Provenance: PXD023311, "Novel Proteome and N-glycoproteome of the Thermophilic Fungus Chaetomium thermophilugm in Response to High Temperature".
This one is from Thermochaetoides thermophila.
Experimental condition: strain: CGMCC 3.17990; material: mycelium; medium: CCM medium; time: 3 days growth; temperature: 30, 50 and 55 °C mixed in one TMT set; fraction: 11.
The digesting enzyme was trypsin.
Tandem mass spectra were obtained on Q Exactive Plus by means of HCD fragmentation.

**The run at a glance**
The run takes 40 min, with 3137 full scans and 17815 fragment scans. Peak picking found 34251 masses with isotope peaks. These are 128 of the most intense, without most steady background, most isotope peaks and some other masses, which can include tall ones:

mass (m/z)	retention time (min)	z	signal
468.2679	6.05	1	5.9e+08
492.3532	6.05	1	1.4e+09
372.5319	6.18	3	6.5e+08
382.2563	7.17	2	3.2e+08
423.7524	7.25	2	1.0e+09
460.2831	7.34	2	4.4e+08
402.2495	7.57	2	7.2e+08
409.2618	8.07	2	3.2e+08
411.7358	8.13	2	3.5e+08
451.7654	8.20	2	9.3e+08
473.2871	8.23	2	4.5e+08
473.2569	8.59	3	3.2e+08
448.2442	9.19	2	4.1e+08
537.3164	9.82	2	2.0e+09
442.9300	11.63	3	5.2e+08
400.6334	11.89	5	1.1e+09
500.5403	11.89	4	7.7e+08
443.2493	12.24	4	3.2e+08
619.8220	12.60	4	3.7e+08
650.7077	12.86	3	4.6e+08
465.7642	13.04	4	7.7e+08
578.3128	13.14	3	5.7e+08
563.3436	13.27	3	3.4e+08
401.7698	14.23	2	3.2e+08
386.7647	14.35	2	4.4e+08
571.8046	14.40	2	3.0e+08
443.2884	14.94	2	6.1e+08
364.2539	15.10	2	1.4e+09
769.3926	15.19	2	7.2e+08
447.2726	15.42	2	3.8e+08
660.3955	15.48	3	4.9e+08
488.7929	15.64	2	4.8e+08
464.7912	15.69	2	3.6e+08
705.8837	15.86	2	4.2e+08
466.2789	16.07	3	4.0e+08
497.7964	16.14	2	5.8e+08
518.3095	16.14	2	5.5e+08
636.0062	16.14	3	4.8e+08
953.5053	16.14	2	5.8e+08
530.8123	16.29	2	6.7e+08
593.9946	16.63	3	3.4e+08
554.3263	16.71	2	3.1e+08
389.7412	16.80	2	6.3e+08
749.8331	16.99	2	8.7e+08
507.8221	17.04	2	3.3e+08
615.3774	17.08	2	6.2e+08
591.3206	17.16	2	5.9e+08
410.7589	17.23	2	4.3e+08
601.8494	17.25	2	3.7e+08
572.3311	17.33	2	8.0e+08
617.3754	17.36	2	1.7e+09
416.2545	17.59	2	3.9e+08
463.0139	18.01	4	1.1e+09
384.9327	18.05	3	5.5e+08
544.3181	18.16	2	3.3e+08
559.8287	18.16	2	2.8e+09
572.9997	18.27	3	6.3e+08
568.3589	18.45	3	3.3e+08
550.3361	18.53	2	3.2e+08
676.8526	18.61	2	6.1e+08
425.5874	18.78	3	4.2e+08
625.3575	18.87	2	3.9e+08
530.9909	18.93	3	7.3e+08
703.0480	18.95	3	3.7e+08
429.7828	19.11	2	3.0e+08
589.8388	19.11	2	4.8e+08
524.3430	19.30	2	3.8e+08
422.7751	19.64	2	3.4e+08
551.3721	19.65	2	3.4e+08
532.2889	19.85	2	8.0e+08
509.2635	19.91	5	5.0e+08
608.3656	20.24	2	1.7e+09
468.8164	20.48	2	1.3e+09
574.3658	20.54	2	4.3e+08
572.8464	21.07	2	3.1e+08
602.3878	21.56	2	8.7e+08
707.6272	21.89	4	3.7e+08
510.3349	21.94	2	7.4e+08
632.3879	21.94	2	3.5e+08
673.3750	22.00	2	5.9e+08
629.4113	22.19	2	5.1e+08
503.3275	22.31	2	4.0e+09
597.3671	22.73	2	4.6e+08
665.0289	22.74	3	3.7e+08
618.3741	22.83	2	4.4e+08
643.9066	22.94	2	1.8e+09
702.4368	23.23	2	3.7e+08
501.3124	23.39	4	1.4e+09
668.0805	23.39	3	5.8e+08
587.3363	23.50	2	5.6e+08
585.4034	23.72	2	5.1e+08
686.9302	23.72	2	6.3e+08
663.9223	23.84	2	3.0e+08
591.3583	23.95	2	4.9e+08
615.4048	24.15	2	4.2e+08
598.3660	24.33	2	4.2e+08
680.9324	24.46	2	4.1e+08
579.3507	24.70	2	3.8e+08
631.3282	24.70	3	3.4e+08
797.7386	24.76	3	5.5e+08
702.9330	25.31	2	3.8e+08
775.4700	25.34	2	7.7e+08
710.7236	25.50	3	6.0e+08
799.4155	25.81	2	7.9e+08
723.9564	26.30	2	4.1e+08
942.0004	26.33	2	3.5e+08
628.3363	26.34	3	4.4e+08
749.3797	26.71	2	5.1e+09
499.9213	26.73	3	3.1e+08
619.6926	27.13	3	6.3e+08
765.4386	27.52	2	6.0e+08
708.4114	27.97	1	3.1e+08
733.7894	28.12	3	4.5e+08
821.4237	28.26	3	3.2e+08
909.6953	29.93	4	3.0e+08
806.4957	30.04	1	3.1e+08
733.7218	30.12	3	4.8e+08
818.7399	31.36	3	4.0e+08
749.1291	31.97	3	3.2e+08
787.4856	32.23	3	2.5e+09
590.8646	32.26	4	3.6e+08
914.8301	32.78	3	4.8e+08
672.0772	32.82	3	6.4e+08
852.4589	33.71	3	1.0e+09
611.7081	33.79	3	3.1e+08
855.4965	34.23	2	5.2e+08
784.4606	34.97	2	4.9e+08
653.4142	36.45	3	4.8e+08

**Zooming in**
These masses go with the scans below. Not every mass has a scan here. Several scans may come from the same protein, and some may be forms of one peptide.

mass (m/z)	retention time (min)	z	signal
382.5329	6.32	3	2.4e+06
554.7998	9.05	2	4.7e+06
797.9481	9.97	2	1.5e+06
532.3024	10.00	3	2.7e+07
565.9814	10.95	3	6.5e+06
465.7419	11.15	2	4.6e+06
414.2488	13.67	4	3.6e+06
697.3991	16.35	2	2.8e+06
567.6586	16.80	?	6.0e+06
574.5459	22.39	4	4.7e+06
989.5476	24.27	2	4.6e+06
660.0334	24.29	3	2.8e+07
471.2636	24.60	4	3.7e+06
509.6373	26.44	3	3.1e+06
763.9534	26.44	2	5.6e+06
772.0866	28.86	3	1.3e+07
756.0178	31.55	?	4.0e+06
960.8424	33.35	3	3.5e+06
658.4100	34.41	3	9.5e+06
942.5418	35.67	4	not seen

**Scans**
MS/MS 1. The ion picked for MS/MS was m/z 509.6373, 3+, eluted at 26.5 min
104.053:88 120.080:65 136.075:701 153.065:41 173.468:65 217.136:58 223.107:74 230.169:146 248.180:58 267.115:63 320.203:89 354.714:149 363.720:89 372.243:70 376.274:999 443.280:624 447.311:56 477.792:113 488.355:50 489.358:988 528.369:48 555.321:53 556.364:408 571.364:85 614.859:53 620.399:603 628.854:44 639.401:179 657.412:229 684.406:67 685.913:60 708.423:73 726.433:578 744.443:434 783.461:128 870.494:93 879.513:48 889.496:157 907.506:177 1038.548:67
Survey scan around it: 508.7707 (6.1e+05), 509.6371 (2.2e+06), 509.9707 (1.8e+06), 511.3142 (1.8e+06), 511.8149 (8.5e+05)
Assignments:
376.274 y1
489.358 y2
620.399 y3
783.461 y4
870.494 y5
372.243 b2
443.280 b3
556.364 b4
657.412 b5
744.443 b6
907.506 b7
1038.548 b8
639.401 b5-H2O
726.433 b6-H2O
889.496 b7-H2O
528.369 a4
879.513 a7
104.053 immonium M
136.075 immonium Y
230.169 tag ion
Call: [TMT6plex]-AAAITSYMIK[TMT6plex] - 99%
Source protein: Protein disulfide-isomerase (CTHT_0067360, G0SGS2, Chaetomium thermophilum)

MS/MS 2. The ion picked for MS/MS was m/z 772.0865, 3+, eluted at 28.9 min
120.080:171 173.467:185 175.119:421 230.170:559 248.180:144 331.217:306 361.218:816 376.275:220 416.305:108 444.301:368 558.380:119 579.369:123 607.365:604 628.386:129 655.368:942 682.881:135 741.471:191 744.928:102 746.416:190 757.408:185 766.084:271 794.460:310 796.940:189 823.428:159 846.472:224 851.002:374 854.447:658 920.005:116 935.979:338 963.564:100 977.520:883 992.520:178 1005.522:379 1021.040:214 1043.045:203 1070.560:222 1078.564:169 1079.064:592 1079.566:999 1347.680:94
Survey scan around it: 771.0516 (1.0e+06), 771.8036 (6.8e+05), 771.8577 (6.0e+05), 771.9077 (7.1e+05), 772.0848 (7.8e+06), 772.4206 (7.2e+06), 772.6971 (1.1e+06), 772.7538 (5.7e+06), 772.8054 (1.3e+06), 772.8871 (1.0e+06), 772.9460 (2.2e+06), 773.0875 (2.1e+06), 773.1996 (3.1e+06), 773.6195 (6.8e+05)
Assignments:
175.119 y1
361.218 y3
823.428 y7
655.368 y9++
854.447 y12++
935.979 y13++
992.520 y14++
331.217 b1
444.301 b2
607.365 b3
1005.522 b6
746.416 b8++
796.940 b9++
846.472 b10++
920.005 b11++
977.520 b12++
1021.040 b13++
1070.560 b14++
416.305 a2
579.369 a3
766.084 precursor-H2O+++
120.080 immonium F
230.170 tag ion
Call: [TMT6plex]-TIYPWDK[TMT6plex]ETVFN[Deamidated]SVR - 99%
Source protein: 2-oxoisovalerate dehydrogenase subunit beta, mitochondrial (CTHT_0041430, P9WF02, Chaetomium thermophilum)

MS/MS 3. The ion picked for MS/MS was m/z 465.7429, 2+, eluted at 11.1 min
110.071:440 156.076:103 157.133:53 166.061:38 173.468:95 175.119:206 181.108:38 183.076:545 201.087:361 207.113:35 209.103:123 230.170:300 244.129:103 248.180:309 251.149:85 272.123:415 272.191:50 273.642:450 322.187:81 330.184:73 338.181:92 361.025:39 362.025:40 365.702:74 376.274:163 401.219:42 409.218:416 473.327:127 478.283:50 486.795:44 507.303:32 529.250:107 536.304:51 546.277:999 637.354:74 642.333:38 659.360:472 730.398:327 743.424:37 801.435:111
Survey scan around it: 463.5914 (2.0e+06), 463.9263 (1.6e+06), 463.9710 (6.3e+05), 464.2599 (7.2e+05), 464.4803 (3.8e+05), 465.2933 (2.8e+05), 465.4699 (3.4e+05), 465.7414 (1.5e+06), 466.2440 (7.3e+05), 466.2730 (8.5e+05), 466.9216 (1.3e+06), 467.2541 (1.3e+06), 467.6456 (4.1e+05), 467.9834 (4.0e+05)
Assignments:
175.119 y1
338.181 y2
409.218 y3
546.277 y4
273.642 y4++
659.360 y5
330.184 y5++
730.398 y6
365.702 y6++
801.435 y7
401.219 y7++
201.087 b2
272.123 b3
529.250 y4-NH3
642.333 y5-NH3
183.076 b2-H2O
244.129 a3
181.108 HA-CO internal
209.103 HA internal
251.149 IH internal
322.187 AIH internal
110.071 immonium H
Call: [Acetyl]-SAAIHAYR - 99%
Source protein: Mitochondrial zinc maintenance protein 1, mitochondrial (CTHT_0006320, G0RYD7, Chaetomium thermophilum)

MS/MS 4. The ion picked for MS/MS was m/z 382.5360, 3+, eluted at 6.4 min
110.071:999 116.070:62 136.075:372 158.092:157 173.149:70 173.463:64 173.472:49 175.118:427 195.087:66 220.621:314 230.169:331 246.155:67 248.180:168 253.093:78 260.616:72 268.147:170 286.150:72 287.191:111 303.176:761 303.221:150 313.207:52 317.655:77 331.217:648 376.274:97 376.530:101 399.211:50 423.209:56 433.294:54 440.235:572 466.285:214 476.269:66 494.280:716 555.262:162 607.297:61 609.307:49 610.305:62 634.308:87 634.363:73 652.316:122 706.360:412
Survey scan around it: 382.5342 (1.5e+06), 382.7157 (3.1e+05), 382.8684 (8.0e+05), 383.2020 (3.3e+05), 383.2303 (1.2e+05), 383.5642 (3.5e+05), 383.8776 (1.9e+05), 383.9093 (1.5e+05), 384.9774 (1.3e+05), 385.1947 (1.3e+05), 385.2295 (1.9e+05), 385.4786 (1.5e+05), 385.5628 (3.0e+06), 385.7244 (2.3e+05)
Assignments:
175.118 y1
246.155 y2
303.176 y3
440.235 y4
220.621 y4++
555.262 y5
652.316 y6
331.217 b1
494.280 b2
706.360 b4
158.092 y1-NH3
286.150 y3-NH3
423.209 y4-NH3
634.308 y6-H2O
317.655 y6-H2O++
476.269 b2-H2O
303.221 a1
466.285 a2
376.530 precursor-H2O+++
195.087 HG internal
253.093 DH internal
110.071 immonium H
136.075 immonium Y
230.169 tag ion
Call: [TMT6plex]-TYPDHGAR - 90%
Source protein: Protein ELYS (ELYS, G0S2G1, Chaetomium thermophilum)

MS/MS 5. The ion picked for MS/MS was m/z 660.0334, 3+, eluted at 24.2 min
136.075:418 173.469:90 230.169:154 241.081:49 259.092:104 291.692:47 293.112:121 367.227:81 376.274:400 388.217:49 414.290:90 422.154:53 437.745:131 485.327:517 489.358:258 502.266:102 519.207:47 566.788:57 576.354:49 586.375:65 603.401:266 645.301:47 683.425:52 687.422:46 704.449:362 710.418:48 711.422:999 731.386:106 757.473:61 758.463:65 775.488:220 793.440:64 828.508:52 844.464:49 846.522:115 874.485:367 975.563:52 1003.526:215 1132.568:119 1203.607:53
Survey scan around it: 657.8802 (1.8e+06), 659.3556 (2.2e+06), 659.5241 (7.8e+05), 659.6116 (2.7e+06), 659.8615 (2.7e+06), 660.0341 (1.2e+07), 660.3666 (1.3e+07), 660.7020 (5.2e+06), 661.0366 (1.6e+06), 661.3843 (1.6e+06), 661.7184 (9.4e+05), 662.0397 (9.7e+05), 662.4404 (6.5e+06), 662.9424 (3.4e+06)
Assignments:
376.274 y1
489.358 y2
603.401 y3
704.449 y4
775.488 y5
846.522 y6
975.563 y7
414.290 b2
485.327 b3
711.422 b5
874.485 b6
1003.526 b7
1132.568 b8
1203.607 b9
586.375 y3-NH3
687.422 y4-NH3
757.473 y5-H2O
758.463 y5-NH3
828.508 y6-H2O
683.425 a5
241.081 EE-H2O internal
259.092 EE internal
293.112 EY internal
422.154 EYE internal
519.207 PEYE internal
136.075 immonium Y
230.169 tag ion
Call: [TMT6plex]-ALAPEYEEAATNLK[TMT6plex] - 99%
Source protein: Protein disulfide-isomerase (CTHT_0067360, G0SGS2, Chaetomium thermophilum)

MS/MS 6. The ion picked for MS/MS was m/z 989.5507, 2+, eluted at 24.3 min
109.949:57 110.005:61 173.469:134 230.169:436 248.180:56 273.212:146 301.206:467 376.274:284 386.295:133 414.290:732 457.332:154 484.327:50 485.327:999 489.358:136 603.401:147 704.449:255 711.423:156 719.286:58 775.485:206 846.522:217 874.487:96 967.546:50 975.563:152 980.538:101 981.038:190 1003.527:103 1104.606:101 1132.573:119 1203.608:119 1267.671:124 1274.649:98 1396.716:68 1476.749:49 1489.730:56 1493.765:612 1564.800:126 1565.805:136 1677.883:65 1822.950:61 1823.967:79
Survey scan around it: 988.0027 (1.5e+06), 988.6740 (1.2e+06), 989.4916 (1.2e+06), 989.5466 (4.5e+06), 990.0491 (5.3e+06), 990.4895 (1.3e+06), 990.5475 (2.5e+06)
Same neutral mass as scan 5, at another charge and at about the same time. Shared peaks include that scan's b9, y1, y2, y3, y4, y5, y6 and y7.
Assignments:
376.274 y1
489.358 y2
603.401 y3
704.449 y4
775.485 y5
846.522 y6
975.563 y7
1104.606 y8
1267.671 y9
1396.716 y10
1493.765 y11
1564.800 y12
1677.883 y13
301.206 b1
414.290 b2
485.327 b3
711.423 b5
874.487 b6
1003.527 b7
1132.573 b8
1203.608 b9
1274.649 b10
1489.730 b12
1476.749 y11-NH3
273.212 a1
386.295 a2
457.332 a3
980.538 precursor-H2O++
981.038 precursor-NH3++
719.286 PEYEEA internal
230.169 tag ion
1565.805 y12 isotope
Call: [TMT6plex]-ALAPEYEEAATNLK[TMT6plex] - 99%
Source protein: Protein disulfide-isomerase (CTHT_0067360, G0SGS2, Chaetomium thermophilum)

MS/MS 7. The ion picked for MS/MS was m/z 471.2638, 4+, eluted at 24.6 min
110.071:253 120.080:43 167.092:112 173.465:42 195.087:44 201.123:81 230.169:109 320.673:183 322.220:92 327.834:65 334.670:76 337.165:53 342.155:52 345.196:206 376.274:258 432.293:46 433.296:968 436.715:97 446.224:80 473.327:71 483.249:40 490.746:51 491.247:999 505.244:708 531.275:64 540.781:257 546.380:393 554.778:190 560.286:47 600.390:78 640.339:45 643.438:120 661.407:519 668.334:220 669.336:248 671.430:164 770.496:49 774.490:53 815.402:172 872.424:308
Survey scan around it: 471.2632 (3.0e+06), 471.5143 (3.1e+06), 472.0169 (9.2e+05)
Assignments:
376.274 y1
433.296 y2
546.380 y3
661.407 y4
774.490 y5
345.196 b1
531.275 b2
668.334 b3
334.670 b3++
815.402 b4
872.424 b5
436.715 b5++
505.244 b6++
337.165 b6+++
554.778 b7++
446.224 b9+++
640.339 a3
167.092 GH-CO internal
195.087 GH internal
342.155 HFG internal
110.071 immonium H
120.080 immonium F
230.169 tag ion
Call: [TMT6plex]-DWHFGHVIDLGK[TMT6plex] - 99%
Source protein: Uncharacterized protein (CTHT_0054300, G0SBP4, Chaetomium thermophilum)

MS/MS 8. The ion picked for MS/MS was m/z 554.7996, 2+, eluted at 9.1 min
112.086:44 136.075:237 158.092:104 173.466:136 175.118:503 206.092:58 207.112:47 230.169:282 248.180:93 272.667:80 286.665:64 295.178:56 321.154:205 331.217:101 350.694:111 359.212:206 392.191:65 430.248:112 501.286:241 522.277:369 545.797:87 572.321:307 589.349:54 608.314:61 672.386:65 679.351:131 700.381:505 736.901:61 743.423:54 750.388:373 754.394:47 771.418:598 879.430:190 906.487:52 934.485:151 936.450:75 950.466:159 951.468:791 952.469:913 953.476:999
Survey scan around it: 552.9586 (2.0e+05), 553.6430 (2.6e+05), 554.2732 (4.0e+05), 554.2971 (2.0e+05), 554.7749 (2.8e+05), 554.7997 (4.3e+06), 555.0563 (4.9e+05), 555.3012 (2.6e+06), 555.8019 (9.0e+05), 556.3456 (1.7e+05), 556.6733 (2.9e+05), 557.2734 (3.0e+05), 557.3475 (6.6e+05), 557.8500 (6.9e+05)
Assignments:
175.118 y1
608.314 y5
679.351 y6
750.388 y7
359.212 b1
430.248 b2
501.286 b3
572.321 b4
700.381 b5
771.418 b6
934.485 b7
158.092 y1-NH3
321.154 y2-NH3
392.191 y3-NH3
754.394 b6-NH3
331.217 a1
672.386 a5
743.423 a6
906.487 a7
545.797 precursor-H2O++
112.086 immonium R-NH3
136.075 immonium Y
230.169 tag ion
Call: [TMT6plex]-EAAAQAYR - 99%
Source protein: Uncharacterized protein (CTHT_0054300, G0SBP4, Chaetomium thermophilum)

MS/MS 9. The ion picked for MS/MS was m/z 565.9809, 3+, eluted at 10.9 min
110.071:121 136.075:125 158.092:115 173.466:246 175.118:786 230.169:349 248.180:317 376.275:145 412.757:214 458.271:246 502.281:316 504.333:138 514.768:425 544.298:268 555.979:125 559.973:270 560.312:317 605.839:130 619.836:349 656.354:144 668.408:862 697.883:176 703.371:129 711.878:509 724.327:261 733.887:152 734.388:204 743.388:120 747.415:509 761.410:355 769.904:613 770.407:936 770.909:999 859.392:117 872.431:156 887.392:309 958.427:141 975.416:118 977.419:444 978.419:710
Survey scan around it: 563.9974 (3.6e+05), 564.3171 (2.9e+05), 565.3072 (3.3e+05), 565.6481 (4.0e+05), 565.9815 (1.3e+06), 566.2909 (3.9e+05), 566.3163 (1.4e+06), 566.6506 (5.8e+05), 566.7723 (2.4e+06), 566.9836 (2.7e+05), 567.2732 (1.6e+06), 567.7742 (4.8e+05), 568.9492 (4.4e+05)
Assignments:
175.118 y1
458.271 y4
668.408 y6
412.757 y7++
502.281 b4
656.354 b6
743.388 b7
872.431 b8
514.768 b9++
619.836 b11++
711.878 b13++
761.410 b14++
158.092 y1-NH3
703.371 b13-NH3++
559.973 precursor-H2O+++
230.169 tag ion
560.312 precursor-H2O+++ isotope
Call: [TMT6plex]-GASGPGSERPLPSVR - 99%
Source protein: Uncharacterized protein (CTHT_0054300, G0SBP4, Chaetomium thermophilum)

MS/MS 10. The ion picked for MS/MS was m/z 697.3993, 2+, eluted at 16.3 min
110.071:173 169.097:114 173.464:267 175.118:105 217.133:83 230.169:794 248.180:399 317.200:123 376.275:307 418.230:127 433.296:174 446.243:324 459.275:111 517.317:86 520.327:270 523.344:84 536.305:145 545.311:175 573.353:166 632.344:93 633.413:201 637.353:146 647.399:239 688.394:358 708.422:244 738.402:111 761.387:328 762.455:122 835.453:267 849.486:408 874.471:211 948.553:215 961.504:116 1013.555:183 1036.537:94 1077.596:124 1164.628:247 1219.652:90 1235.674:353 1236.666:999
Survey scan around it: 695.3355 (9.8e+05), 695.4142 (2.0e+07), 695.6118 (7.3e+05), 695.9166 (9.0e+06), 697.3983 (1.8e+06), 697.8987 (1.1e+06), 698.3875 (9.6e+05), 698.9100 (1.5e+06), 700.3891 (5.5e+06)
Assignments:
376.275 y1
433.296 y2
520.327 y3
633.413 y4
762.455 y5
849.486 y6
948.553 y7
1077.596 y8
317.200 b1
446.243 b2
545.311 b3
632.344 b4
761.387 b5
874.471 b6
961.504 b7
517.317 a3
688.394 precursor-H2O++
230.169 tag ion
Call: [TMT6plex]-SEVSELSGK[TMT6plex] - 99%
Source protein: NADPH:adrenodoxin oxidoreductase, mitochondrial (CTHT_0034180, G0S649, Chaetomium thermophilum)

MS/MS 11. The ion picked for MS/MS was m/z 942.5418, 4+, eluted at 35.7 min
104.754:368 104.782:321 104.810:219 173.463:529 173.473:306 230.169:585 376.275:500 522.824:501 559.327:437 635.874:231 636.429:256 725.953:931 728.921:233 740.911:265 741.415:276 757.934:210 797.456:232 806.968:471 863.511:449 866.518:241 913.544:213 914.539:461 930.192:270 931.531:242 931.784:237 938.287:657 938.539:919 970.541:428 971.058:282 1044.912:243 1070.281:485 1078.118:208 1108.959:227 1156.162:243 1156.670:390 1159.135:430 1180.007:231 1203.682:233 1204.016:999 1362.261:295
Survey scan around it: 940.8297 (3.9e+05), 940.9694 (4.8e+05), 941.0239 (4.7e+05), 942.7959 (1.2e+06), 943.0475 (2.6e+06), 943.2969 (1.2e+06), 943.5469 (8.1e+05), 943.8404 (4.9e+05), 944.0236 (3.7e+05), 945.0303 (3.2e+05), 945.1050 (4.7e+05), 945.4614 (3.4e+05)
Assignments:
376.275 y1
636.429 y3
866.518 y5
725.953 y8++
914.539 y11++
1078.118 y14++
1156.162 y16++
1362.261 y20++
1070.281 y23+++
559.327 b3
522.824 b6++
635.874 b8++
728.921 b10++
806.968 b12++
863.511 b13++
1159.135 b18++
930.192 b20+++
938.287 precursor-NH3++++
230.169 tag ion
938.539 precursor-NH3++++ isotope
1156.670 y16++ isotope
Call: [TMT6plex]-TLDAGK[TMT6plex]PESVGVIVDYVDK[TMT6plex]NLTEFIK[TMT6plex] - 90%
Source protein: Peptide hydrolase (CTHT_0036100, G0S799, Chaetomium thermophilum)

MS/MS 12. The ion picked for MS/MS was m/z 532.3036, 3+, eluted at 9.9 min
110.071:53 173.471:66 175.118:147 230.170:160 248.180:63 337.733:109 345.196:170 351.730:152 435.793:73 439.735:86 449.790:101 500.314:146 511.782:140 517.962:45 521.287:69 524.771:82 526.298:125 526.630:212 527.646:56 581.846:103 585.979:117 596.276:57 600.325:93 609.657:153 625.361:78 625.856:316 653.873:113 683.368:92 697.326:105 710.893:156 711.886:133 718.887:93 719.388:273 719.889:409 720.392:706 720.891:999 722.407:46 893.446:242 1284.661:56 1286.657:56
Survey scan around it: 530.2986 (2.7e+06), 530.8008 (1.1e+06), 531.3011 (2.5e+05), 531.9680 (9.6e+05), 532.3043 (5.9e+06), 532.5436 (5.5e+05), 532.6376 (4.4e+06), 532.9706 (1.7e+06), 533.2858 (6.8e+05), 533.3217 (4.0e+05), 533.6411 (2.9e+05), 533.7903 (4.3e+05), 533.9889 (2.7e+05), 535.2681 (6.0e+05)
Assignments:
175.118 y1
596.276 y5
697.326 y6
893.446 y8
625.856 y9++
345.196 b1
351.730 b2++
449.790 b4++
500.314 b5++
581.846 b6++
625.361 b7++
653.873 b8++
710.893 b9++
526.298 precursor-H2O+++
526.630 precursor-NH3+++
230.170 tag ion
Call: [TMT6plex]-DK[TMT6plex]PVTYSGNR - 99%
Source protein: Protein disulfide-isomerase (CTHT_0067360, G0SGS2, Chaetomium thermophilum)

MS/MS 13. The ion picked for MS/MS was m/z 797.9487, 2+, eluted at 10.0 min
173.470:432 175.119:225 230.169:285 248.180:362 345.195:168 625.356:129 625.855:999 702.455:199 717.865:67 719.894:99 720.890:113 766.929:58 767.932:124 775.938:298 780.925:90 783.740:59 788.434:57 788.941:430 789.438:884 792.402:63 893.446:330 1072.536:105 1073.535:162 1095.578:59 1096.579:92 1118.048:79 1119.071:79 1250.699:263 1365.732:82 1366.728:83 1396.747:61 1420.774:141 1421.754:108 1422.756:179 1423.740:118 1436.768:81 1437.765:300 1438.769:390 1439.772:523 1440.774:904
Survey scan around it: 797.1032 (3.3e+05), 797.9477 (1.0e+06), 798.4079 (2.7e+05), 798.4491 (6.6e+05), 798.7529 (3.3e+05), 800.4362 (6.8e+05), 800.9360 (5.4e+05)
The same neutral mass as scan 12, in a different charge state and at about the same time. Shared peaks include that scan's b1, b7++, y1, y8 and y9++.
Assignments:
175.119 y1
893.446 y8
1250.699 y9
625.855 y9++
345.195 b1
702.455 b2
625.356 b7++
1420.774 b9
788.941 precursor-H2O++
789.438 precursor-NH3++
230.169 tag ion
Call: [TMT6plex]-DK[TMT6plex]PVTYSGNR - 90%
Source protein: Protein disulfide-isomerase (CTHT_0067360, G0SGS2, Chaetomium thermophilum)

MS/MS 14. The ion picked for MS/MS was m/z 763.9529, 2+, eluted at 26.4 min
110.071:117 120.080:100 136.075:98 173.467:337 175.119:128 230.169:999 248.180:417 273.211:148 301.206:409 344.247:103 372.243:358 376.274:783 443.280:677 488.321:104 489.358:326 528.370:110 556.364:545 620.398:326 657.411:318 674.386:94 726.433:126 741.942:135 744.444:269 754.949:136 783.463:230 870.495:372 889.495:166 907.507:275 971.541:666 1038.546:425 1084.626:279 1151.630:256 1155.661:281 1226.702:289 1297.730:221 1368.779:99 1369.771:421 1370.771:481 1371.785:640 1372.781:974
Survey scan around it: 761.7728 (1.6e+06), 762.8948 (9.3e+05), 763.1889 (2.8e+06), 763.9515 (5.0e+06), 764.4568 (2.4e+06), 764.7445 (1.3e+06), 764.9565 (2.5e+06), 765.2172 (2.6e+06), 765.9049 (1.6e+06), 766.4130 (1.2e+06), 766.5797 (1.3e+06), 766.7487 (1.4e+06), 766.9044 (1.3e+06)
Same neutral mass as scan 1, at another charge and at about the same time. Shared peaks include scan 1's b6, b7, b8, y1, y2, y3, y4 and y5.
Assignments:
376.274 y1
489.358 y2
620.398 y3
783.463 y4
870.495 y5
971.541 y6
1084.626 y7
1155.661 y8
1226.702 y9
301.206 b1
372.243 b2
443.280 b3
556.364 b4
657.411 b5
744.444 b6
907.507 b7
1038.546 b8
1151.630 b9
726.433 b6-H2O
889.495 b7-H2O
273.211 a1
344.247 a2
528.370 a4
754.949 precursor-H2O++
136.075 immonium Y
230.169 tag ion
Call: [TMT6plex]-AAAITSYMIK[TMT6plex] - 99%
Source protein: Protein disulfide-isomerase (CTHT_0067360, G0SGS2, Chaetomium thermophilum)

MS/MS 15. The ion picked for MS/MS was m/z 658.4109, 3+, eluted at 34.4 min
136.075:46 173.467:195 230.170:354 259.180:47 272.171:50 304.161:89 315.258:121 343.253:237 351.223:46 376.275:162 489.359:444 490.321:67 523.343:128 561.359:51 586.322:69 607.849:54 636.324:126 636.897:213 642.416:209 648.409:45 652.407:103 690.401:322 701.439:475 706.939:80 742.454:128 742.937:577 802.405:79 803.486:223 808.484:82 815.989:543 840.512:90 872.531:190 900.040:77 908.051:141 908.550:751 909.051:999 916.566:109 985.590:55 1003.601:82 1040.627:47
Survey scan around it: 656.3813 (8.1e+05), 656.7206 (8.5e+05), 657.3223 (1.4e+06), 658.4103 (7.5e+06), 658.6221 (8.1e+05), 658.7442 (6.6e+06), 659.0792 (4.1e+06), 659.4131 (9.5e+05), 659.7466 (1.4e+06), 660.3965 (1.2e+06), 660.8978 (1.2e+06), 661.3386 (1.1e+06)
Assignments:
376.275 y1
489.359 y2
701.439 y4
351.223 y4++
642.416 y9++
706.939 y10++
742.454 y11++
815.989 y12++
343.253 b1
490.321 b2
561.359 b3
690.401 b4
803.486 b5
916.566 b6
1003.601 b7
636.897 b9++
742.937 b11++
840.512 y5-NH3
1040.627 y7-NH3
985.590 b7-H2O
315.258 a1
652.407 precursor-H2O+++
230.170 tag ion
Call: [TMT6plex]-IFAEILSIRPDLK[TMT6plex] - 99%
Source protein: Uncharacterized protein (CTHT_0054300, G0SBP4, Chaetomium thermophilum)

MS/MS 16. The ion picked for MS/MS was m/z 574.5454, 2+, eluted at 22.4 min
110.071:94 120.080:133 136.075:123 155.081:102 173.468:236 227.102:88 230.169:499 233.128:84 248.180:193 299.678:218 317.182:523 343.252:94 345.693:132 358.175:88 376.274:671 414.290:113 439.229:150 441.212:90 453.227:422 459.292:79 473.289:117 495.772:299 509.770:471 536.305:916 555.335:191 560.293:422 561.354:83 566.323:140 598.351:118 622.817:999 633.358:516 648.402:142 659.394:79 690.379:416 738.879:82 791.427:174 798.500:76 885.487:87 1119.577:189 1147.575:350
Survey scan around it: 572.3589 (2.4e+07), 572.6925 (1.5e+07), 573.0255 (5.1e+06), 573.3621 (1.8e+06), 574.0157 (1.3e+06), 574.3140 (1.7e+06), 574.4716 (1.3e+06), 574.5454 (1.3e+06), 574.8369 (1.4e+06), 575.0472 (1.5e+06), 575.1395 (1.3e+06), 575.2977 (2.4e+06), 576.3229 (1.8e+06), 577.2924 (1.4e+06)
Assignments: none made
Call: none found

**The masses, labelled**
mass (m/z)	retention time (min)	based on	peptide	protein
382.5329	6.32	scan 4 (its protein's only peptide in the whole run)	[TMT6plex]-TYPDHGAR	ELYS (rests on one peptide)
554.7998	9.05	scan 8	[TMT6plex]-EAAAQAYR	Uncharacterized protein (G0SBP4)
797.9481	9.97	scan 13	[TMT6plex]-DK[TMT6plex]PVTYSGNR	Protein disulfide-isomerase (G0SGS2)
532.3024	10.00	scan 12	[TMT6plex]-DK[TMT6plex]PVTYSGNR	Protein disulfide-isomerase (G0SGS2)
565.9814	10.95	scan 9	[TMT6plex]-GASGPGSERPLPSVR	Uncharacterized protein (G0SBP4)
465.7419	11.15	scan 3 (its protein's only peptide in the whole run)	[Acetyl]-SAAIHAYR	Mitochondrial zinc maintenance protein 1, mitochondrial (G0RYD7) (rests on one peptide)
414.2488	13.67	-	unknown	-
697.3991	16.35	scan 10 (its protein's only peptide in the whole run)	[TMT6plex]-SEVSELSGK[TMT6plex]	NADPH:adrenodoxin oxidoreductase, mitochondrial (G0S649) (rests on one peptide)
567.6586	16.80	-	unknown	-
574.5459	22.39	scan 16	unknown	-
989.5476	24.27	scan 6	[TMT6plex]-ALAPEYEEAATNLK[TMT6plex]	Protein disulfide-isomerase (G0SGS2)
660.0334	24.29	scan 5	[TMT6plex]-ALAPEYEEAATNLK[TMT6plex]	Protein disulfide-isomerase (G0SGS2)
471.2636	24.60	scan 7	[TMT6plex]-DWHFGHVIDLGK[TMT6plex]	Uncharacterized protein (G0SBP4)
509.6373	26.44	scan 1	[TMT6plex]-AAAITSYMIK[TMT6plex]	Protein disulfide-isomerase (G0SGS2)
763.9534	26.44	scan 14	[TMT6plex]-AAAITSYMIK[TMT6plex]	Protein disulfide-isomerase (G0SGS2)
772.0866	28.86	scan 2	[TMT6plex]-TIYPWDK[TMT6plex]ETVFN[Deamidated]SVR	CTHT_0041430
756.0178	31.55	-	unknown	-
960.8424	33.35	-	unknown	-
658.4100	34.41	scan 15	[TMT6plex]-IFAEILSIRPDLK[TMT6plex]	Uncharacterized protein (G0SBP4)
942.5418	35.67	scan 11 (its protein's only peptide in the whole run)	[TMT6plex]-TLDAGK[TMT6plex]PESVGVIVDYVDK[TMT6plex]NLTEFIK[TMT6plex]	Peptide hydrolase (G0S799) (rests on one peptide)

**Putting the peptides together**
- Scans 1, 5, 6, 12, 13 and 14: 3 peptides of Protein disulfide-isomerase (CTHT_0067360, G0SGS2, Chaetomium thermophilum). These scans cover residues 55-68, 115-124 and 442-451 of its 519 residues.
- Scans 7, 8, 9 and 15: 4 peptides of Uncharacterized protein (CTHT_0054300, G0SBP4, Chaetomium thermophilum). These scans cover residues 138-165, 405-412 and 425-436 of its 1201 residues.